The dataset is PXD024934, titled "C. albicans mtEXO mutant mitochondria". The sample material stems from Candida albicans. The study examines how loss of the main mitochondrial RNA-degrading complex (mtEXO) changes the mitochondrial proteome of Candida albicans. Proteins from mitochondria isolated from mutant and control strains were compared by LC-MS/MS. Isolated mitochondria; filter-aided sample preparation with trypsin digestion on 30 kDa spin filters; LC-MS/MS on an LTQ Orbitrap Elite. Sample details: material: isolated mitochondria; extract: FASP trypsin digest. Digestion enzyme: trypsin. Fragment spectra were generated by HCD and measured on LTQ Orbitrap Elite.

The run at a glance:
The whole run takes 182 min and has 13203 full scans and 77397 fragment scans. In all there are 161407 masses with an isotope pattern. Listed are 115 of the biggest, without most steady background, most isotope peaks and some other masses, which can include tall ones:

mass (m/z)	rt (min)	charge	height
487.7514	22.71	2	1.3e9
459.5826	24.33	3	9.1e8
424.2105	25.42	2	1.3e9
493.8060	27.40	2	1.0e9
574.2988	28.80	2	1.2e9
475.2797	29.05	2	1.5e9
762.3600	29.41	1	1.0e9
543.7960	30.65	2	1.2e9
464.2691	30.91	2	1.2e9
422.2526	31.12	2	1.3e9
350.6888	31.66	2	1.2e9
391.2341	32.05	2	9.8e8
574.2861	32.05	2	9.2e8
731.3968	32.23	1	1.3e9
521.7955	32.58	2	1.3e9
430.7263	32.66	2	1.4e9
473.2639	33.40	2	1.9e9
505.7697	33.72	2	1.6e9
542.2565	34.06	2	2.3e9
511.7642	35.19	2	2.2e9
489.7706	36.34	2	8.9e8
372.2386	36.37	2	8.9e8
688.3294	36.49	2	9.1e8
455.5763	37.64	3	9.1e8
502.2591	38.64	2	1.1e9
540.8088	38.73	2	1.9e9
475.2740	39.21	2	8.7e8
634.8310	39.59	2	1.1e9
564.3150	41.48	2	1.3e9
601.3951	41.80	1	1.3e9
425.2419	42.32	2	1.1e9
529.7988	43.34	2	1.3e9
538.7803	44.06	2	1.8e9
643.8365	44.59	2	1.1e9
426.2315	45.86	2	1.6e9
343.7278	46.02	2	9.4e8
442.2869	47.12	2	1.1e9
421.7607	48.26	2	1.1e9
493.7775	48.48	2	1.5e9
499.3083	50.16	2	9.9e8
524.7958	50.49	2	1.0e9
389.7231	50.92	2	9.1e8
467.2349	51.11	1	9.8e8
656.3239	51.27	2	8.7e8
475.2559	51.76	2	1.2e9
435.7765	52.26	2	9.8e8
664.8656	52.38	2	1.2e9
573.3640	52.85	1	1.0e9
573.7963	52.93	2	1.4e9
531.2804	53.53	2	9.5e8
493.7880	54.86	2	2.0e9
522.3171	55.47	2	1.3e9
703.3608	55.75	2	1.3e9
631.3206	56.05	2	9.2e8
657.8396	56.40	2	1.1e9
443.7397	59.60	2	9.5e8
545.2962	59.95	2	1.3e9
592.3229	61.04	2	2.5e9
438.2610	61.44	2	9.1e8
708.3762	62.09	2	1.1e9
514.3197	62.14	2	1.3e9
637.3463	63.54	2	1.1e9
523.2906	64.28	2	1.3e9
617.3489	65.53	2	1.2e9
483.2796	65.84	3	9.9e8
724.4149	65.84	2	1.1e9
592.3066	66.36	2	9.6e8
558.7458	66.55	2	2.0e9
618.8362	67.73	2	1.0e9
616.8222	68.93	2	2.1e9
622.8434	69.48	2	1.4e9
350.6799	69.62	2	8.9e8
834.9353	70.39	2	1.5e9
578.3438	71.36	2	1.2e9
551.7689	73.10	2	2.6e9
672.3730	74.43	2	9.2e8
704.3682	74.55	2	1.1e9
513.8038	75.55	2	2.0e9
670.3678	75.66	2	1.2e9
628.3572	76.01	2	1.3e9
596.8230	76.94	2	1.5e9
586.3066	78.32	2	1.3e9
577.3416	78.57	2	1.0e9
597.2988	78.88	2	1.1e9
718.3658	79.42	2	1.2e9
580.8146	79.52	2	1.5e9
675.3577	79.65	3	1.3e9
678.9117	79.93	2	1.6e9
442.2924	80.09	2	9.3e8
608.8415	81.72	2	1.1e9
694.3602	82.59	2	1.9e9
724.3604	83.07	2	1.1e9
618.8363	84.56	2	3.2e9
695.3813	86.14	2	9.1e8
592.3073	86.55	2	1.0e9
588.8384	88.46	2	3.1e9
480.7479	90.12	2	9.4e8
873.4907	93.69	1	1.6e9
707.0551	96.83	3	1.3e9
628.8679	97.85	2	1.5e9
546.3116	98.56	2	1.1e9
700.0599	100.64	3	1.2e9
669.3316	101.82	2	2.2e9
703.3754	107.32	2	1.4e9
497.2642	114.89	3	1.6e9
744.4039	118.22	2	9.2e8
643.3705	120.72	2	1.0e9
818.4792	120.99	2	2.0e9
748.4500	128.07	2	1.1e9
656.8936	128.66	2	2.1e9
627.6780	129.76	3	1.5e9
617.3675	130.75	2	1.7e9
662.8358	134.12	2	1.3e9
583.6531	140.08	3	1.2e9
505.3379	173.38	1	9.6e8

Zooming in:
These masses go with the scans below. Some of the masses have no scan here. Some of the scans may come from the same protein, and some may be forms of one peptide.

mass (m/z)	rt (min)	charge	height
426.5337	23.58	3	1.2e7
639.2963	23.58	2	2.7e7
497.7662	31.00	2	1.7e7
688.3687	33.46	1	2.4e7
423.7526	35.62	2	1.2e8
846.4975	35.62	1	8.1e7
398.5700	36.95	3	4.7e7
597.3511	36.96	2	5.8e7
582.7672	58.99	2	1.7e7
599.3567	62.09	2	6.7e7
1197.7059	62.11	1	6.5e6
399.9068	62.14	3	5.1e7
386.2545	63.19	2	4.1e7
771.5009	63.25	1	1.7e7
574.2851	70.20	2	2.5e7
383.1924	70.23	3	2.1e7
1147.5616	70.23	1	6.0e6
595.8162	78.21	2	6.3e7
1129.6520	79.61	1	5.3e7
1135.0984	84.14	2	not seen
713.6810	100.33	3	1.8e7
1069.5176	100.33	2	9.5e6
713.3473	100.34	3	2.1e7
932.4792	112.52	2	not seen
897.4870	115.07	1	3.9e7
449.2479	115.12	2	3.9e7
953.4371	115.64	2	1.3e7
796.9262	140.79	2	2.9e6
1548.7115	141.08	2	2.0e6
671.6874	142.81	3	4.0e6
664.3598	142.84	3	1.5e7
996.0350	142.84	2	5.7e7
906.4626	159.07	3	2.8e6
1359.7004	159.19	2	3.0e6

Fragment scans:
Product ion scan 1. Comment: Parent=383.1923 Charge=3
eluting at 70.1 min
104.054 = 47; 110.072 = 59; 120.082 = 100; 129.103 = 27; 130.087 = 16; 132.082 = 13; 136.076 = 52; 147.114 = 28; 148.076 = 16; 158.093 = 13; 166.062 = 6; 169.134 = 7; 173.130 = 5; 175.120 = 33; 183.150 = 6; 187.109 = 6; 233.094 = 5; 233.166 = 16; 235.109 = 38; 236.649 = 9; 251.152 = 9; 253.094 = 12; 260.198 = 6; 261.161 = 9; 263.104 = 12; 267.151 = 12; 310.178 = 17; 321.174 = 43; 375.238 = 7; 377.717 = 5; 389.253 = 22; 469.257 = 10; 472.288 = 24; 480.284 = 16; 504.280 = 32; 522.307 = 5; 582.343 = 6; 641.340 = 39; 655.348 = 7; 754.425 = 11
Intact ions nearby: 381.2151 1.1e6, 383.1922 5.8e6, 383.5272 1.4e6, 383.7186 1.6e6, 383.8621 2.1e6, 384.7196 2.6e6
Explained peaks: {"y(1)": 175.120, "y(3)": 389.253, "y(4)": 504.280, "y(5)": 641.340, "y(5)^2": 321.174, "y(6)": 754.425, "y(6)^2": 377.717, "y(1)-NH3": 158.093, "internal FI-CO": 233.166, "internal DF-CO": 235.109, "internal IH": 251.152, "internal HD": 253.094, "internal FI": 261.161, "internal DF": 263.104, "immonium M": 104.054, "immonium H": 110.072, "immonium F": 120.082}
Best match: MDFIHDTIR (0.99)
From: Ubiquinone biosynthesis O-methyltransferase, mitochondrial (COQ3, O93995)

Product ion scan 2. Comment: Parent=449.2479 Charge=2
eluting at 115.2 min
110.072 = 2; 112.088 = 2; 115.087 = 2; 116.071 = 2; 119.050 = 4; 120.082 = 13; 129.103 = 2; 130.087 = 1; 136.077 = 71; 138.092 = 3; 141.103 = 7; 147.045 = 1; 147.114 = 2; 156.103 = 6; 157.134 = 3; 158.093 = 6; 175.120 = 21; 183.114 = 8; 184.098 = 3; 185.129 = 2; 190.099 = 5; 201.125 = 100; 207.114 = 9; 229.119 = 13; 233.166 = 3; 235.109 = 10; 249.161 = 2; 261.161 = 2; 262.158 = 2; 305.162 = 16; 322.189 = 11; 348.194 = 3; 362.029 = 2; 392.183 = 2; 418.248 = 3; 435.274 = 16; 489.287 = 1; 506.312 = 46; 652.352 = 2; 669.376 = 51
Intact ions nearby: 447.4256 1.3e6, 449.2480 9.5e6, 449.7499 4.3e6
Explained peaks: {"y(1)": 175.120, "y(2)": 322.189, "y(3)": 435.274, "y(4)": 506.312, "y(5)": 669.376, "b(2)": 229.119, "b(3)": 392.183, "y(1)-NH3": 158.093, "y(2)-NH3": 305.162, "y(3)-NH3": 418.248, "y(4)-NH3": 489.287, "y(5)-NH3": 652.352, "a(2)": 201.125, "internal AI-CO": 157.134, "internal AI": 185.129, "internal YA-CO": 207.114, "internal IF-CO": 233.166, "internal YA": 235.109, "internal IF": 261.161, "internal LYA": 348.194, "immonium R-NH3": 112.088, "immonium F": 120.082, "immonium Y": 136.077}
Best match: DLYAIFR (0.99)
From: Large ribosomal subunit protein bL21m (CAALFM_C703000CA, A0A1D8PRA1)

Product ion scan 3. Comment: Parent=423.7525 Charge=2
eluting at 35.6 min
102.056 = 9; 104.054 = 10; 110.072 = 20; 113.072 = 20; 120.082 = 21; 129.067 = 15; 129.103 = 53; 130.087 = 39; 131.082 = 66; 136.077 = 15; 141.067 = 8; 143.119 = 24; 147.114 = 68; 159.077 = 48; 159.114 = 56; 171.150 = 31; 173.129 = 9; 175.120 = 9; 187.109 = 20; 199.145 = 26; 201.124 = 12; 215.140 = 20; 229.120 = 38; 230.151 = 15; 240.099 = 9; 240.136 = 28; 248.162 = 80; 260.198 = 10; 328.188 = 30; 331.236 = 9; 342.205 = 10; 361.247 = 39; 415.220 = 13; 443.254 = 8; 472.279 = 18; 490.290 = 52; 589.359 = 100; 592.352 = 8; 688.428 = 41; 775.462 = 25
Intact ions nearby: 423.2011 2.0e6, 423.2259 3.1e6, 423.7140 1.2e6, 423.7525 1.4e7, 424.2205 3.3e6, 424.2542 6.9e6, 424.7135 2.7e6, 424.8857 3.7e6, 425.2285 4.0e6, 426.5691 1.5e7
Explained peaks: {"y(1)": 147.114, "y(2)": 248.162, "y(3)": 361.247, "y(4)": 490.290, "y(5)": 589.359, "y(6)": 688.428, "y(7)": 775.462, "b(2)": 159.077, "y(1)-H2O": 129.103, "y(1)-NH3": 130.087, "y(4)-H2O": 472.279, "b(2)-H2O": 141.067, "b(3)-H2O": 240.136, "a(2)": 131.082, "a(3)": 230.151, "internal SV-CO": 159.114, "internal VV-CO": 171.150, "internal SV": 187.109, "internal VV": 199.145, "internal VE-CO": 201.124, "internal IT": 215.140, "internal VE": 229.120, "internal VVE": 328.188, "internal VEI": 342.205, "internal SVVE": 415.220, "internal VEIT": 443.254, "immonium E": 102.056}
Best match: ASVVEITK (0.99)
From: Large ribosomal subunit protein bL21m (CAALFM_C703000CA, A0A1D8PRA1)

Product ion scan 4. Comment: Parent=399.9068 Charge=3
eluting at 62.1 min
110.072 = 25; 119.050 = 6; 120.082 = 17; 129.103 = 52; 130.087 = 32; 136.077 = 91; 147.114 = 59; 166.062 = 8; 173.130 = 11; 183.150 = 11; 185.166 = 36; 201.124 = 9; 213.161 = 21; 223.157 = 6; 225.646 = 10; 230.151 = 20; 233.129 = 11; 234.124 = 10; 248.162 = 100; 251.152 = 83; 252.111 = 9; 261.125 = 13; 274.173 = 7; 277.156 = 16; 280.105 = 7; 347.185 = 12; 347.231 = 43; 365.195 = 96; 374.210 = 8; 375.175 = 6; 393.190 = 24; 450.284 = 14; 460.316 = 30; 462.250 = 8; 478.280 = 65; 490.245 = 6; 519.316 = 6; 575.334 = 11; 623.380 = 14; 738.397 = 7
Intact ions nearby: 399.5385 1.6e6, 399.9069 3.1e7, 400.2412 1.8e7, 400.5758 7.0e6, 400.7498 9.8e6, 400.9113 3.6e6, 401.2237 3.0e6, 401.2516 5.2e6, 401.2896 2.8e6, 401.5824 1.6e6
Explained peaks: {"y(1)": 147.114, "y(2)": 248.162, "y(3)": 347.231, "y(4)": 460.316, "y(5)": 623.380, "b(2)": 251.152, "b(3)": 365.195, "b(4)": 478.280, "b(5)": 575.334, "b(6)": 738.397, "y(1)-H2O": 129.103, "y(1)-NH3": 130.087, "y(2)-H2O": 230.151, "b(3)-H2O": 347.185, "a(2)": 223.157, "a(4)": 450.284, "internal VT-CO": 173.130, "internal LV-CO": 185.166, "internal VT": 201.124, "internal LV": 213.161, "internal PY-CO": 233.129, "internal HN": 252.111, "internal PY": 261.125, "internal YL": 277.156, "internal LPY": 374.210, "internal HNLP": 462.250, "immonium H": 110.072, "immonium Y": 136.077}
Best match: LHNLPYLVTK (0.99)
From: Large ribosomal subunit protein bL21m (CAALFM_C703000CA, A0A1D8PRA1)

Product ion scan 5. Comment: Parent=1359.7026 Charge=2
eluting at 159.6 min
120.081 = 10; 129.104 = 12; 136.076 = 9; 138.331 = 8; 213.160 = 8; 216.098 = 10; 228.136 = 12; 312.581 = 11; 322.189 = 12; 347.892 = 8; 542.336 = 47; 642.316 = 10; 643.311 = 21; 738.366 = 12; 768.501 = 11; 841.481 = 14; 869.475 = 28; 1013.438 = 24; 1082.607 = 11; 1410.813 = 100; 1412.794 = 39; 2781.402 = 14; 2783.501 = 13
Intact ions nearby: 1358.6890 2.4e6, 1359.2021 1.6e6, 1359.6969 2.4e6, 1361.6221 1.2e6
Explained peaks: {"y(5)": 542.336, "y(7)": 768.501, "y(13)": 1410.813, "b(2)": 228.136, "y(1)-H2O": 129.104, "internal NT": 216.098, "internal PPFSVD": 643.311, "immonium F": 120.081, "immonium Y": 136.076}
Best match: LNENTDDEVYIPPFSVDLLPQGIK as its M+2 isotope (0.60); alternatively none of these (0.40)
From: Ubiquinone biosynthesis O-methyltransferase, mitochondrial (COQ3, O93995), if the peptide is right

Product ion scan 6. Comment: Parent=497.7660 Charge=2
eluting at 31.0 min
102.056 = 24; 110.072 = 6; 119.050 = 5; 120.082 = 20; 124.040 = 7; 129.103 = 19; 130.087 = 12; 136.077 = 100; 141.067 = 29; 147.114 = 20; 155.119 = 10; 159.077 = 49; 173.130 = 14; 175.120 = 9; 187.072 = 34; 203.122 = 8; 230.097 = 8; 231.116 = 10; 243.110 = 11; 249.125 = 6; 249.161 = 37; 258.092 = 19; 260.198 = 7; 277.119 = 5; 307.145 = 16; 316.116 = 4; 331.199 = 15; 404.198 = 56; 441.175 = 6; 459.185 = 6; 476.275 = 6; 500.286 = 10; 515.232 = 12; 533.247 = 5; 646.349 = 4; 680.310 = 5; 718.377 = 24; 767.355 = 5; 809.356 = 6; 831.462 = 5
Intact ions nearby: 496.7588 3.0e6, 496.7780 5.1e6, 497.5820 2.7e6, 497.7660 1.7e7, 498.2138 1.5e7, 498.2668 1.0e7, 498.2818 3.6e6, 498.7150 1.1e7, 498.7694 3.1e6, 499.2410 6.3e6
Explained peaks: {"y(1)": 147.114, "y(2)": 260.198, "y(4)": 476.275, "y(6)": 718.377, "y(7)": 831.462, "y(1)-H2O": 129.103, "y(1)-NH3": 130.087, "a(2)": 249.161, "internal NQSE": 459.185, "immonium E": 102.056, "immonium Y": 136.077}
Best match: YINQSEIK (0.99)
From: Ubiquinone biosynthesis O-methyltransferase, mitochondrial (COQ3, O93995)
Apparently also in the isolation window: GEEFEPC[+57.0215]K/2 at m/z 498.21, with b(2) 187.072, y(2) 307.145, b(3) 316.116, y(3) 404.198, y(5) 680.310, y(6) 809.356

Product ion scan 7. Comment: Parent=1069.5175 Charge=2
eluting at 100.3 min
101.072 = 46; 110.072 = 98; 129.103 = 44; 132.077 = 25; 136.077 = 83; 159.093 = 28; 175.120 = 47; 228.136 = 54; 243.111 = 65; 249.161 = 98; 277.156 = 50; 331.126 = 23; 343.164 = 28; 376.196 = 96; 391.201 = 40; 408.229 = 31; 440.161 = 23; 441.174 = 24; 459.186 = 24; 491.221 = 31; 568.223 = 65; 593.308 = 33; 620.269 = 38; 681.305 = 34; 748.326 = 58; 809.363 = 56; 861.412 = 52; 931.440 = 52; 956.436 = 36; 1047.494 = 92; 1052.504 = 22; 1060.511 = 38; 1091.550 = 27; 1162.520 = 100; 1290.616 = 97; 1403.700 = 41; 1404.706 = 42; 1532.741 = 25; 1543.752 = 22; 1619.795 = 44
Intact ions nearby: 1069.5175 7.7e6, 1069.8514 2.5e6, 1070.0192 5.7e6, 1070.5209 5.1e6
Against scan 6, this peptide measures about 1143.50 Da heavier. Moved by the same mass: that scan's y(1) to 1290.616 (y(10) here), y(2) to 1403.700 (y(11) here), y(4) to 1619.795 (y(13) here).
Explained peaks: {"y(1)": 175.120, "y(3)": 376.196, "y(4)": 491.221, "y(5)": 620.269, "y(6)": 748.326, "y(7)": 861.412, "y(8)": 1047.494, "y(9)": 1162.520, "y(10)": 1290.616, "y(11)": 1403.700, "y(12)": 1532.741, "y(13)": 1619.795, "y(15)^2": 931.440, "b(2)": 277.156, "b(3)": 391.201, "b(9)": 1091.550, "a(2)": 249.161, "prec-H2O^2": 1060.511, "internal IN": 228.136, "internal NQ": 243.111, "internal NQSE": 459.186, "immonium Q": 101.072, "immonium Y": 136.077, "immonium W": 159.093, "y(11)+i": 1404.706}
Best match: YINQSEIKDWLQEDSNR (0.99)
From: Ubiquinone biosynthesis O-methyltransferase, mitochondrial (COQ3, O93995)

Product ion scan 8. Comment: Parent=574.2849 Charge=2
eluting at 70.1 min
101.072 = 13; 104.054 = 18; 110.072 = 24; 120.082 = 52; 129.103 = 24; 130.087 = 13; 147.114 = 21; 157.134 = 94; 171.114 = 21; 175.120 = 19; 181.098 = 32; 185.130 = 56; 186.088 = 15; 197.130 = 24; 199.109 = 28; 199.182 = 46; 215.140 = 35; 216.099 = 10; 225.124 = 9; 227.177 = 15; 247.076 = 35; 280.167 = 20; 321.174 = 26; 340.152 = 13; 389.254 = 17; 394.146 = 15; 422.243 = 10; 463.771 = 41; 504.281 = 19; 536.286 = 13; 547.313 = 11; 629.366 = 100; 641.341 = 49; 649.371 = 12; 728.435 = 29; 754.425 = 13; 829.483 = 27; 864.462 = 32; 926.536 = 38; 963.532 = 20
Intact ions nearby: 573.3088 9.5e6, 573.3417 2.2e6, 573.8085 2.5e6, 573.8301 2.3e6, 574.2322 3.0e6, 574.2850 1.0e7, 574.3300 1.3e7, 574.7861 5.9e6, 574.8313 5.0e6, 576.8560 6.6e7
The same neutral mass as scan 1, in a different charge state and at about the same time. Recurring here: scan 1's y(1), y(3), y(4), y(5), y(5)^2 and y(6).
Explained peaks: {"y(1)": 175.120, "y(3)": 389.254, "y(4)": 504.281, "y(5)": 641.341, "y(5)^2": 321.174, "y(6)": 754.425, "b(2)": 247.076, "b(3)": 394.146, "immonium M": 104.054, "immonium H": 110.072, "immonium F": 120.082}
Best match: MDFIHDTIR (0.99)
From: Ubiquinone biosynthesis O-methyltransferase, mitochondrial (COQ3, O93995)
Apparently also in the isolation window: AIVSQLNFQK/2 at m/z 574.33, with y(1) 147.114, b(2) 185.130, y(3) 422.243, y(4) 536.286, y(5) 649.371, y(7) 864.462, y(8) 963.532

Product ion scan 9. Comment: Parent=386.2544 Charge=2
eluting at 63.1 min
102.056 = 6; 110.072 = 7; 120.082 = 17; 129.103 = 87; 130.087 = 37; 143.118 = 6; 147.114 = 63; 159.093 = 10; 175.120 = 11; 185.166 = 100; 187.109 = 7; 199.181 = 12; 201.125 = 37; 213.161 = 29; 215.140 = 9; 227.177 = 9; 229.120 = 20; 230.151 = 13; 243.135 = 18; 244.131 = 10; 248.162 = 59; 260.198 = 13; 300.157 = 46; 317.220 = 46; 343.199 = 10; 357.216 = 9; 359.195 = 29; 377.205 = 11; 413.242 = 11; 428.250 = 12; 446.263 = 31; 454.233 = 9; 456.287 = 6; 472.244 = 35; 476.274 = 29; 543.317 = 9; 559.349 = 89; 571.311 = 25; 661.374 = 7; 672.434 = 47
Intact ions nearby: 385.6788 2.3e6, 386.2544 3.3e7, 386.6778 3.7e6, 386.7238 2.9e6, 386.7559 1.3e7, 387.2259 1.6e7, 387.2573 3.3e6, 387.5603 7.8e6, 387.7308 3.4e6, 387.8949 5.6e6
Explained peaks: {"y(1)": 147.114, "y(2)": 260.198, "y(3)": 317.220, "y(4)": 446.263, "y(5)": 559.349, "y(6)": 672.434, "b(2)": 213.161, "y(1)-H2O": 129.103, "y(1)-NH3": 130.087, "y(4)-H2O": 428.250, "a(2)": 185.166, "internal LL-CO": 199.181, "internal LE-CO": 215.140, "internal LL": 227.177, "internal LE": 243.135, "internal LEG": 300.157, "internal LLEG": 413.242, "immonium E": 102.056}
Best match: VLLEGLK (0.95)
From: Ubiquinone biosynthesis O-methyltransferase, mitochondrial (COQ3, O93995)

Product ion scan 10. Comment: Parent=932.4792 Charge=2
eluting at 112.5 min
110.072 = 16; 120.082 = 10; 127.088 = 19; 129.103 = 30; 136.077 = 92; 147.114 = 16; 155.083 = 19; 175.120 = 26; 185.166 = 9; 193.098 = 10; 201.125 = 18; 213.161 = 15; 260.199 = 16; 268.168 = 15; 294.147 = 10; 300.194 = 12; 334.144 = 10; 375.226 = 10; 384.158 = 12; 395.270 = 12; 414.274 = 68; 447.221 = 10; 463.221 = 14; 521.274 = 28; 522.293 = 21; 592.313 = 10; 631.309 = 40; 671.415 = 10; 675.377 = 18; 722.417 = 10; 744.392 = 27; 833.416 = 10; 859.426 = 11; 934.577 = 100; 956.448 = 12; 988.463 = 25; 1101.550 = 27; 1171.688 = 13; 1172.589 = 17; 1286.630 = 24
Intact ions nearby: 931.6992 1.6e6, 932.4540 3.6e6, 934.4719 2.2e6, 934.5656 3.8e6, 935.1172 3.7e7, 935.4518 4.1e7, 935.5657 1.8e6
Explained peaks: {"y(1)": 175.120, "y(5)": 631.309, "y(6)": 744.392, "y(7)": 859.426, "y(8)": 988.463, "y(9)": 1101.550, "y(10)": 1172.589, "y(11)": 1286.630, "b(2)": 201.125, "immonium Y": 136.077}
Best match: LSYTLNAIEDIPETER (0.99)
From: Ubiquinone biosynthesis O-methyltransferase, mitochondrial (COQ3, O93995)

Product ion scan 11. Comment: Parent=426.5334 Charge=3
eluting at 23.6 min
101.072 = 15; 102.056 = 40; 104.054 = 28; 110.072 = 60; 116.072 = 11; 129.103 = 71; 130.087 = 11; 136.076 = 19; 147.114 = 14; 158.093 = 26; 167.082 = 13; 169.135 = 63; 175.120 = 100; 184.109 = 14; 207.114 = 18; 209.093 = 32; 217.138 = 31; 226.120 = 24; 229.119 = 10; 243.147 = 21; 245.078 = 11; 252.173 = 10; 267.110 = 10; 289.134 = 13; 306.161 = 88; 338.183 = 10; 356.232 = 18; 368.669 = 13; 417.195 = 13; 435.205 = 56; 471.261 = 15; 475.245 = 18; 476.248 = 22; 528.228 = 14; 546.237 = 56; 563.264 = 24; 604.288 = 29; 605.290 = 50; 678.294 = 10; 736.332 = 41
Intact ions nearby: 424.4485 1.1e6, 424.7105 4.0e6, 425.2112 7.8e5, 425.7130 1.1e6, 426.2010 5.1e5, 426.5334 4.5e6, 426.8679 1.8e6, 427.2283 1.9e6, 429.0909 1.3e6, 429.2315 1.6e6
Explained peaks: {"y(1)": 175.120, "y(2)": 306.161, "y(3)": 435.205, "y(4)": 563.264, "y(5)": 678.294, "b(2)": 243.147, "b(3)": 356.232, "b(4)": 471.261, "y(1)-NH3": 158.093, "y(2)-NH3": 289.134, "y(3)-H2O": 417.195, "y(4)-NH3": 546.237, "b(2)-NH3": 226.120, "internal ID": 229.119, "internal DE": 245.078, "immonium Q": 101.072, "immonium E": 102.056, "immonium M": 104.054}
Best match: NKIDEDQEMR (0.99)
From: Ubiquinone biosynthesis O-methyltransferase, mitochondrial (COQ3, O93995)

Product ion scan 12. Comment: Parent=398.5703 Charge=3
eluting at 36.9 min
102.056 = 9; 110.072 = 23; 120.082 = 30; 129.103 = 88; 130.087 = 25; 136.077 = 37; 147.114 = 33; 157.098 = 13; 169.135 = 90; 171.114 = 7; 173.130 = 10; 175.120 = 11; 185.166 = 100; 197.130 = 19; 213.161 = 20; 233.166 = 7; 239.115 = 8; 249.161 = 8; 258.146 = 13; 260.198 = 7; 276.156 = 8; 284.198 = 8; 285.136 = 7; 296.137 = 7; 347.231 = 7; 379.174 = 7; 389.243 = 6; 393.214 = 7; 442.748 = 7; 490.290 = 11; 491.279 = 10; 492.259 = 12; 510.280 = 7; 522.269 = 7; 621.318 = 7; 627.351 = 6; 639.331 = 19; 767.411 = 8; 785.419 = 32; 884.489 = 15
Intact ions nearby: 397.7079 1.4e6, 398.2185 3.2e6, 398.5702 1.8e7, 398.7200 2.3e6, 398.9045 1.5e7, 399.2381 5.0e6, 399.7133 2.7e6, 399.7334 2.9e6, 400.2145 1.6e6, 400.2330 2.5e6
Explained peaks: {"y(1)": 147.114, "y(2)": 276.156, "y(3)": 389.243, "y(4)": 490.290, "y(5)": 627.351, "y(7)": 785.419, "y(7)^2": 393.214, "y(8)": 884.489, "y(8)^2": 442.748, "y(9)^2": 491.279, "b(2)": 213.161, "y(1)-H2O": 129.103, "y(1)-NH3": 130.087, "y(2)-H2O": 258.146, "y(7)-H2O": 767.411, "a(2)": 185.166, "internal VG": 157.098, "internal VP-CO": 169.135, "internal VP": 197.130, "internal TH": 239.115, "internal GTH": 296.137, "internal PVGTH": 492.259, "immonium E": 102.056, "immonium H": 110.072}
Best match: IVPVGTHTLEK (0.99)
From: Ubiquinone biosynthesis O-methyltransferase, mitochondrial (COQ3, O93995)

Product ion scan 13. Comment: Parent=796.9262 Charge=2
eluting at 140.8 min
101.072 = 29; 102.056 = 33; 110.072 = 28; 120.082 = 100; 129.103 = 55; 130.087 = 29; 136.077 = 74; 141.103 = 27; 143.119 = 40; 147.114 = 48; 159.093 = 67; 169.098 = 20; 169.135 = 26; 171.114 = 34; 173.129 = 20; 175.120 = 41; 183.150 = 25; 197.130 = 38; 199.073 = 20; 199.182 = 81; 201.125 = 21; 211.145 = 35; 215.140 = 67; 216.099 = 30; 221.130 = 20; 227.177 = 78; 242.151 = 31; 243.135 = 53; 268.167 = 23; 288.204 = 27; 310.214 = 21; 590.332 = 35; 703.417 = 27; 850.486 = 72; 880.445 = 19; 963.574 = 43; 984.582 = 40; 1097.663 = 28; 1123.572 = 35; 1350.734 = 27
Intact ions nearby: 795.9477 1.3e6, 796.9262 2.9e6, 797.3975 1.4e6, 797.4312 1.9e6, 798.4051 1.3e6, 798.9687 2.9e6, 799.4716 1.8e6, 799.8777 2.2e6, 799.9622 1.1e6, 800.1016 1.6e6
Explained peaks: {"y(1)": 175.120, "y(5)": 590.332, "y(6)": 703.417, "y(7)": 850.486, "y(8)": 963.574, "y(12)": 1350.734, "b(2)": 243.135, "a(2)": 215.140, "immonium E": 102.056, "immonium F": 120.082, "immonium W": 159.093}
Best match: LESGGWLFLSTINR (0.90)
From: Ubiquinone biosynthesis O-methyltransferase, mitochondrial (COQ3, O93995)

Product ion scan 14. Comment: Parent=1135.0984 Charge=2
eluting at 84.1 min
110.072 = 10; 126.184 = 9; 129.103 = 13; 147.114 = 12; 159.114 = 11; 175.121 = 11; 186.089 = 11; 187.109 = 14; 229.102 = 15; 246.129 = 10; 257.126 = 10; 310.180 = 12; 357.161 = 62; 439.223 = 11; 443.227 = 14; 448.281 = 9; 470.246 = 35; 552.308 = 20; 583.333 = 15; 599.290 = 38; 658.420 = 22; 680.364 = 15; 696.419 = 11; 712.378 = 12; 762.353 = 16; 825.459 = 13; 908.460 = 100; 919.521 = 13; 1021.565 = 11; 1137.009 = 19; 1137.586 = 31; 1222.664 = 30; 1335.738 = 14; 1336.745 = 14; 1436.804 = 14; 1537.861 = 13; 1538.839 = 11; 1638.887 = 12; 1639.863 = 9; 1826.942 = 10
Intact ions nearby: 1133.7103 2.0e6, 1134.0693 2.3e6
Explained peaks: {"y(1)": 147.114, "y(4)": 448.281, "y(6)": 658.420, "y(9)": 919.521, "y(12)": 1222.664, "y(13)": 1335.738, "y(14)": 1436.804, "y(15)": 1537.861, "y(16)": 1638.887, "y(18)": 1826.942, "b(2)": 187.109, "b(5)": 443.227, "y(1)-H2O": 129.103, "y(11)-H2O^2": 552.308, "a(2)": 159.114, "internal ANA": 257.126, "y(13)+i": 1336.745}
Best match: SVANASTTTTITTTSSSPLSTLK (0.99)
From: Large ribosomal subunit protein bL21m (CAALFM_C703000CA, A0A1D8PRA1)

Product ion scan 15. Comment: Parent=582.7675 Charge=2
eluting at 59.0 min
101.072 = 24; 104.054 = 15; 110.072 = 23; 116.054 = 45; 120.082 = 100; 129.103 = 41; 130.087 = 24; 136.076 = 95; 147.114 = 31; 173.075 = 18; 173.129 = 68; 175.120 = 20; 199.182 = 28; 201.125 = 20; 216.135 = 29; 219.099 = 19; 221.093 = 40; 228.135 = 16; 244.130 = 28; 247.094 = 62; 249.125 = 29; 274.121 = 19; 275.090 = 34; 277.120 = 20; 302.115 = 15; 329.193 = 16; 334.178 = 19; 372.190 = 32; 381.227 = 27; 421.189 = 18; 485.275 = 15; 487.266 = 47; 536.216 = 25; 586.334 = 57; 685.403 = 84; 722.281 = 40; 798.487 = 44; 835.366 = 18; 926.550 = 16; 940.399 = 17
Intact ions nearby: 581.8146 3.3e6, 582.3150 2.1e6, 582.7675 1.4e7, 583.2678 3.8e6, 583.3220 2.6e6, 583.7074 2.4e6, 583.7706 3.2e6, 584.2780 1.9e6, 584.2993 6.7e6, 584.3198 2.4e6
Explained peaks: no assignments
Best match: unassigned

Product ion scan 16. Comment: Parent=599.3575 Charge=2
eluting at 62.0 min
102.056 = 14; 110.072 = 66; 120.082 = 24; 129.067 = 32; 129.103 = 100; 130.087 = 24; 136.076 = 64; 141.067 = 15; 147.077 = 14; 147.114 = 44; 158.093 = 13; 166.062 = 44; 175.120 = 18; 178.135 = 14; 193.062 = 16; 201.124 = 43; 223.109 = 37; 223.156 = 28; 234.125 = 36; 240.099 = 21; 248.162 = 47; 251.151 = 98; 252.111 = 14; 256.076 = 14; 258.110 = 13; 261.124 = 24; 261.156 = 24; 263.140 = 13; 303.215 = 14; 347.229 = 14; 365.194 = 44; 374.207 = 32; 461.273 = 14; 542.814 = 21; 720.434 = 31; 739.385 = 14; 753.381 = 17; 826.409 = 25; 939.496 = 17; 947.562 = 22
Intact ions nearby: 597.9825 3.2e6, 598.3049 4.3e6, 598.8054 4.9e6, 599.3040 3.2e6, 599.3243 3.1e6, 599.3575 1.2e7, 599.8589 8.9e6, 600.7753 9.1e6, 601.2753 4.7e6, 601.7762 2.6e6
The same neutral mass as scan 4, in a different charge state and at about the same time. The peaks in common include that scan's b(2), b(3), y(1), y(2) and y(3).
Explained peaks: {"y(1)": 147.114, "y(2)": 248.162, "y(3)": 347.229, "y(6)": 720.434, "y(8)": 947.562, "y(9)^2": 542.814, "b(2)": 251.151, "b(3)": 365.194, "y(1)-H2O": 129.103, "y(1)-NH3": 130.087, "a(2)": 223.156, "internal VT": 201.124, "internal HN": 252.111, "internal PY": 261.124, "internal LPY": 374.207, "immonium H": 110.072, "immonium Y": 136.076}
Best match: LHNLPYLVTK (0.99)
From: Large ribosomal subunit protein bL21m (CAALFM_C703000CA, A0A1D8PRA1)

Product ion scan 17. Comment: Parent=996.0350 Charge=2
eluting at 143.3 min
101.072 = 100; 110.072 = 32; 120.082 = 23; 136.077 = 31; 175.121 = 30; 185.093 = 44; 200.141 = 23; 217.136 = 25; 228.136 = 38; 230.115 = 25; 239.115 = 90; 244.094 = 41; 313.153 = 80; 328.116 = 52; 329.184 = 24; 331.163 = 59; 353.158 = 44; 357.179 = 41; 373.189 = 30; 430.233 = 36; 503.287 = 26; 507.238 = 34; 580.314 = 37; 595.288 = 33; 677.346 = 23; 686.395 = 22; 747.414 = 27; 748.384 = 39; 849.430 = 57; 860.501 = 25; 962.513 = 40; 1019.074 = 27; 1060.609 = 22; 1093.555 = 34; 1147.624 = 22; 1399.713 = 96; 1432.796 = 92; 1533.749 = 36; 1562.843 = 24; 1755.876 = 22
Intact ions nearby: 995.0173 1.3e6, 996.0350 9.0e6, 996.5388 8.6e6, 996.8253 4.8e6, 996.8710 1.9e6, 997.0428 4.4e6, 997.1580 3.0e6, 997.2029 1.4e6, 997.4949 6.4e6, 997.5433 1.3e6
Explained peaks: {"y(4)": 503.287, "y(6)": 747.414, "y(7)": 860.501, "y(9)": 1060.609, "y(12)": 1432.796, "b(3)": 331.163, "b(4)": 430.233, "b(2)-H2O": 185.093, "b(3)-H2O": 313.153, "internal TQV": 329.184, "internal QVE": 357.179, "internal PFQ": 373.189, "internal PFQTVL": 686.395, "immonium Q": 101.072, "immonium F": 120.082}
Best match: TTQVEPFQTVLMINELK (0.90)
From: Large ribosomal subunit protein bL21m (CAALFM_C703000CA, A0A1D8PRA1)

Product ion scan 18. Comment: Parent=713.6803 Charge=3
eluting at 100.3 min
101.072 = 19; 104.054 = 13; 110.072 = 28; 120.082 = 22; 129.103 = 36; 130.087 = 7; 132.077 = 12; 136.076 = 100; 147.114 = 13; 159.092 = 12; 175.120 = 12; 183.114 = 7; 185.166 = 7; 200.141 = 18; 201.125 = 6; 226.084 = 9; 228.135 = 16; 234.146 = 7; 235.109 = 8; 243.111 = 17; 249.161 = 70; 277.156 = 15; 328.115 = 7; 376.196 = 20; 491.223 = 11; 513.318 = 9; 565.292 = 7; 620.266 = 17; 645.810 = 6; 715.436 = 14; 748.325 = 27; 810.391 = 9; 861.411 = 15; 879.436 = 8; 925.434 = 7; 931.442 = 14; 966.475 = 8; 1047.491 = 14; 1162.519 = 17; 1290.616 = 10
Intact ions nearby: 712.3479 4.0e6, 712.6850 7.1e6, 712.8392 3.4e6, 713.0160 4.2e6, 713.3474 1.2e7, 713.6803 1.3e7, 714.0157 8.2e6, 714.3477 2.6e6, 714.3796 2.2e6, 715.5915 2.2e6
Explained peaks: {"y(1)": 175.120, "y(3)": 376.196, "y(4)": 491.223, "y(5)": 620.266, "y(6)": 748.325, "y(7)": 861.411, "y(8)": 1047.491, "y(9)": 1162.519, "y(10)": 1290.616, "y(10)^2": 645.810, "y(13)^2": 810.391, "y(15)^2": 931.442, "b(2)": 277.156, "b(15)^2": 925.434, "a(2)": 249.161, "internal IN-CO": 200.141, "internal IN": 228.135, "internal NQ": 243.111, "immonium Q": 101.072, "immonium Y": 136.076, "immonium W": 159.092}
Best match: YINQSEIKDWLQEDSNR as its M+1 isotope (0.99)
From: Ubiquinone biosynthesis O-methyltransferase, mitochondrial (COQ3, O93995)

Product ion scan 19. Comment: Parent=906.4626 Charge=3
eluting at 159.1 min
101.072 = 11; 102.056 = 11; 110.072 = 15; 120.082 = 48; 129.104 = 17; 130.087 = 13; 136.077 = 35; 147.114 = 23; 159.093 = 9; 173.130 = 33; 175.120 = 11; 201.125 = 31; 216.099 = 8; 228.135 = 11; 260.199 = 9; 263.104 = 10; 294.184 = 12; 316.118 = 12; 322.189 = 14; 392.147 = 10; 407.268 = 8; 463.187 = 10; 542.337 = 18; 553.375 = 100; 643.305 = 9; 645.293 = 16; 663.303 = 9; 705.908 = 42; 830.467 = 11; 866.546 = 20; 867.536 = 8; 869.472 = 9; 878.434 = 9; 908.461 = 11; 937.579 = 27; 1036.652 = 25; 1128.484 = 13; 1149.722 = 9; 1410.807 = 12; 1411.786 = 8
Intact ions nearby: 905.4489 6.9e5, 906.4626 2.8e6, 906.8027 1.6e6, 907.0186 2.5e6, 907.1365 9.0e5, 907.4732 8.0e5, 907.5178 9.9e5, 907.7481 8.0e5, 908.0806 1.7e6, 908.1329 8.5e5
Explained peaks: {"y(1)": 147.114, "y(2)": 260.199, "y(5)": 542.337, "y(13)": 1410.807, "y(13)^2": 705.908, "b(2)": 228.135, "y(1)-H2O": 129.104, "y(1)-NH3": 130.087, "immonium Q": 101.072, "immonium E": 102.056, "immonium F": 120.082, "immonium Y": 136.077}
Best match: LNEN[+0.9840]TDDEVYIPPFSVDLLPQGIK (0.45); alternatively LNENTDDEVYIPPFSVDLLPQGIK as its M+1 isotope (0.10); alternatively none of these (0.45)
From: Ubiquinone biosynthesis O-methyltransferase, mitochondrial (COQ3, O93995), if the peptide is right

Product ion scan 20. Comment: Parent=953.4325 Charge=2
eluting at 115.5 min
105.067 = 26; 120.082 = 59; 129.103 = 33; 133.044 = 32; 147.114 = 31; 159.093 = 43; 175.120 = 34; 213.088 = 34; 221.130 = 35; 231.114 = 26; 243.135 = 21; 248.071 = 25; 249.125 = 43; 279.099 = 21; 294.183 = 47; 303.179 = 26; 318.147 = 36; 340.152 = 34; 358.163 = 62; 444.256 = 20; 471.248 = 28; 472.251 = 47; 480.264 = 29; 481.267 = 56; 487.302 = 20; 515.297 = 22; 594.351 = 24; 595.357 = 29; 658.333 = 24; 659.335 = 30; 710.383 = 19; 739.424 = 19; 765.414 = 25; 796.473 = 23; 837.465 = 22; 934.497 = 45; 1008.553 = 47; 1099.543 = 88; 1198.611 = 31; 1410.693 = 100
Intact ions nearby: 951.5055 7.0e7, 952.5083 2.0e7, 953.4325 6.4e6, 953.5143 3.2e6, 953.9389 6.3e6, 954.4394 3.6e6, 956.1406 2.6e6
Explained peaks: {"y(1)": 175.120, "y(2)": 303.179, "y(4)": 487.302, "y(6)": 765.414, "y(9)": 1099.543, "y(10)": 1198.611, "y(12)": 1410.693, "b(2)": 249.125, "b(2)-H2O": 231.114, "b(3)-H2O": 318.147, "a(2)": 221.130, "immonium F": 120.082, "immonium C(cam)": 133.044}
Best match: FTSC[+57.0215]PDVGNYFMAIQR (0.90)
From: Ubiquinone biosynthesis O-methyltransferase, mitochondrial (COQ3, O93995)

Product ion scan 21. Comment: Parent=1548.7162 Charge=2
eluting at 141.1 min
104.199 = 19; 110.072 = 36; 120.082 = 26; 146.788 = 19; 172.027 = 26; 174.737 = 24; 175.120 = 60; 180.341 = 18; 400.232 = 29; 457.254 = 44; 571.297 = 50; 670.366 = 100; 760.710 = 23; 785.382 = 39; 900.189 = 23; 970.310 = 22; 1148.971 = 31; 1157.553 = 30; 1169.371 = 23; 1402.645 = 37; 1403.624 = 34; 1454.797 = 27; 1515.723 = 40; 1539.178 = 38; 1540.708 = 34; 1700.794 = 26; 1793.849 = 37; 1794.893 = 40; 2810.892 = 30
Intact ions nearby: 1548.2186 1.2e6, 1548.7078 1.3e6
Explained peaks: {"y(1)": 175.120, "y(3)": 400.232, "y(4)": 457.254, "y(5)": 571.297, "y(6)": 670.366, "y(7)": 785.382, "y(9)": 1157.553, "y(12)": 1402.645, "y(13)": 1515.723, "y(25)-NH3^2": 1403.624, "prec-NH3^2": 1539.178, "immonium H": 110.072, "immonium F": 120.082}
Best match: GLTSTSESEMSHFNALASSWWDVNGPQR as its M+2 isotope (0.90)
From: Ubiquinone biosynthesis O-methyltransferase, mitochondrial (COQ3, O93995)

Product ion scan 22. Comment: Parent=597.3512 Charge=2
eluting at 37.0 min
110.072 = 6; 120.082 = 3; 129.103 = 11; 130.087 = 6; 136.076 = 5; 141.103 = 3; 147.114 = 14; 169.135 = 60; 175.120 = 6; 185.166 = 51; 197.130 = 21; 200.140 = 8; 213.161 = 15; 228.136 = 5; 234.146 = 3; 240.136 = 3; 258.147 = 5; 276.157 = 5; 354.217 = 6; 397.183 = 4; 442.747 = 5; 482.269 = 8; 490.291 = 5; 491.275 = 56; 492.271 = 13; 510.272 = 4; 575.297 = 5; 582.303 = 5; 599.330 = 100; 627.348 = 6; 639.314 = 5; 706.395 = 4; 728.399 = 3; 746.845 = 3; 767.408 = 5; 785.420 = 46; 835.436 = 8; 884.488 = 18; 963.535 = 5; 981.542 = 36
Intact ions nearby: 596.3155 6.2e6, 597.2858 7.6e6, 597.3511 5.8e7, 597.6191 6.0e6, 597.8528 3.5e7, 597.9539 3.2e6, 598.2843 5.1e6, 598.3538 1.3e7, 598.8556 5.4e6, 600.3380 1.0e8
Same neutral mass as scan 12, in a different charge state and at about the same time. The peaks in common include that scan's y(1), y(2), y(4), y(5), y(7), y(8), y(8)^2 and y(9)^2.
Explained peaks: {"y(1)": 147.114, "y(2)": 276.157, "y(4)": 490.291, "y(5)": 627.348, "y(6)": 728.399, "y(7)": 785.420, "y(8)": 884.488, "y(8)^2": 442.747, "y(9)": 981.542, "y(9)^2": 491.275, "b(2)": 213.161, "y(1)-H2O": 129.103, "y(1)-NH3": 130.087, "y(2)-H2O": 258.147, "y(7)-H2O": 767.408, "y(9)-H2O": 963.535, "y(9)-H2O^2": 482.269, "a(2)": 185.166, "internal VP-CO": 169.135, "internal VP": 197.130, "internal GTHT": 397.183, "immonium H": 110.072}
Best match: IVPVGTHTLEK (0.99)
From: Ubiquinone biosynthesis O-methyltransferase, mitochondrial (COQ3, O93995)

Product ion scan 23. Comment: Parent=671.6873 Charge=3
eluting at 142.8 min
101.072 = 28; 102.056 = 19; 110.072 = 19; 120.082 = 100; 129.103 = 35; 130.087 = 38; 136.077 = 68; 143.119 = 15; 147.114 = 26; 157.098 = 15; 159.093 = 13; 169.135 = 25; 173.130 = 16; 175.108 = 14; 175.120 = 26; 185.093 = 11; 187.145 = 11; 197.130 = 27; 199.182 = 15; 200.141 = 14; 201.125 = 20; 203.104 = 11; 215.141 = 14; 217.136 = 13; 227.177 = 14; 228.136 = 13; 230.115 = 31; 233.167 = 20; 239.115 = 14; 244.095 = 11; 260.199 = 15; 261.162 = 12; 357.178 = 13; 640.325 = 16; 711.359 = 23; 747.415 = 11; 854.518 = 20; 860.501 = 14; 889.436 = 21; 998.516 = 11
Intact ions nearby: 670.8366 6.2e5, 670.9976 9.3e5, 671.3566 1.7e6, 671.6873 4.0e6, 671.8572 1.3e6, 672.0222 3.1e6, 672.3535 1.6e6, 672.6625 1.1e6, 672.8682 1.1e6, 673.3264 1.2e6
Explained peaks: {"y(1)": 147.114, "y(2)": 260.199, "y(6)": 747.415, "y(7)": 860.501, "b(2)": 203.104, "y(1)-H2O": 129.103, "y(1)-NH3": 130.087, "b(2)-H2O": 185.093, "a(2)": 175.108, "internal INE": 357.178, "immonium Q": 101.072, "immonium E": 102.056, "immonium F": 120.082}
Best match: TTQVEPFQTVLMINELK + a sodium ion in place of a proton (+21.982 Da) (site open) (0.40); alternatively none of these (0.60)
From: Large ribosomal subunit protein bL21m (CAALFM_C703000CA, A0A1D8PRA1), if the peptide is right

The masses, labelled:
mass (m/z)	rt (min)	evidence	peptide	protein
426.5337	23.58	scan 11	NKIDEDQEMR	COQ3
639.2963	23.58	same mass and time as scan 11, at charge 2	NKIDEDQEMR	COQ3
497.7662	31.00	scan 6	YINQSEIK	COQ3
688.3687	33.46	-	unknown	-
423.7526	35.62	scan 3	ASVVEITK	Large ribosomal subunit protein bL21m (A0A1D8PRA1)
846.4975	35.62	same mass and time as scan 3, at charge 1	ASVVEITK	Large ribosomal subunit protein bL21m (A0A1D8PRA1)
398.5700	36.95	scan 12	IVPVGTHTLEK	COQ3
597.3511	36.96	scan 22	IVPVGTHTLEK	COQ3
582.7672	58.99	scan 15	unknown	-
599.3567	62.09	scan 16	LHNLPYLVTK	Large ribosomal subunit protein bL21m (A0A1D8PRA1)
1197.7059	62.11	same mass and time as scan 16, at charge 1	LHNLPYLVTK	Large ribosomal subunit protein bL21m (A0A1D8PRA1)
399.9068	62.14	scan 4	LHNLPYLVTK	Large ribosomal subunit protein bL21m (A0A1D8PRA1)
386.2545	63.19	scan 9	VLLEGLK	COQ3
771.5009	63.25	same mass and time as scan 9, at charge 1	VLLEGLK	COQ3
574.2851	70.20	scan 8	MDFIHDTIR	COQ3
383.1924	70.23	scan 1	MDFIHDTIR	COQ3
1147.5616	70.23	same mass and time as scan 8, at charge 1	MDFIHDTIR	COQ3
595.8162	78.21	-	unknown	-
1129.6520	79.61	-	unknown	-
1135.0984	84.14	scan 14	SVANASTTTTITTTSSSPLSTLK	Large ribosomal subunit protein bL21m (A0A1D8PRA1)
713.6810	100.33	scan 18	YINQSEIKDWLQEDSNR as its M+1 isotope	COQ3
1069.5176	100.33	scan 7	YINQSEIKDWLQEDSNR	COQ3
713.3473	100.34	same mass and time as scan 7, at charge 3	YINQSEIKDWLQEDSNR	COQ3
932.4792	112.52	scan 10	LSYTLNAIEDIPETER	COQ3
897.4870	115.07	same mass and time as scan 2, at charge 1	DLYAIFR	Large ribosomal subunit protein bL21m (A0A1D8PRA1)
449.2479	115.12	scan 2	DLYAIFR	Large ribosomal subunit protein bL21m (A0A1D8PRA1)
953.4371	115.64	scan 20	FTSC[+57.0215]PDVGNYFMAIQR	COQ3
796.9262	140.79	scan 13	LESGGWLFLSTINR	COQ3
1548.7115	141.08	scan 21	GLTSTSESEMSHFNALASSWWDVNGPQR as its M+2 isotope	COQ3
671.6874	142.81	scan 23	TTQVEPFQTVLMINELK, carrying a sodium ion in place of a proton (+21.982 Da) at an undetermined site (only a guess)	Large ribosomal subunit protein bL21m (A0A1D8PRA1), if the peptide is right
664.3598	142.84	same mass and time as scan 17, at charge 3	TTQVEPFQTVLMINELK	Large ribosomal subunit protein bL21m (A0A1D8PRA1)
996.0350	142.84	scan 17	TTQVEPFQTVLMINELK	Large ribosomal subunit protein bL21m (A0A1D8PRA1)
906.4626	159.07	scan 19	LNEN[+0.9840]TDDEVYIPPFSVDLLPQGIK (only a guess)	COQ3, if the peptide is right
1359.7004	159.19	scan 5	LNENTDDEVYIPPFSVDLLPQGIK as its M+2 isotope (uncertain)	COQ3, if the peptide is right

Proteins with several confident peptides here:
- Scans 1, 6, 7, 8, 9, 10, 11, 12, 13, 18, 20, 21 and 22: 10 peptides of Ubiquinone biosynthesis O-methyltransferase, mitochondrial (COQ3, O93995). These scans cover residues 43-70, 80-88, 117-126, 188-203, 222-228, 230-243, 261-288 and 310-325 of its 327 residues. Scans 5 and 19 may belong here too.
- Scans 2, 3, 4, 14, 16 and 17: 5 peptides of Large ribosomal subunit protein bL21m (CAALFM_C703000CA, A0A1D8PRA1). These scans cover residues 22-44, 52-68, 117-124 and 142-158 of its 160 residues. Scan 23 may belong here too.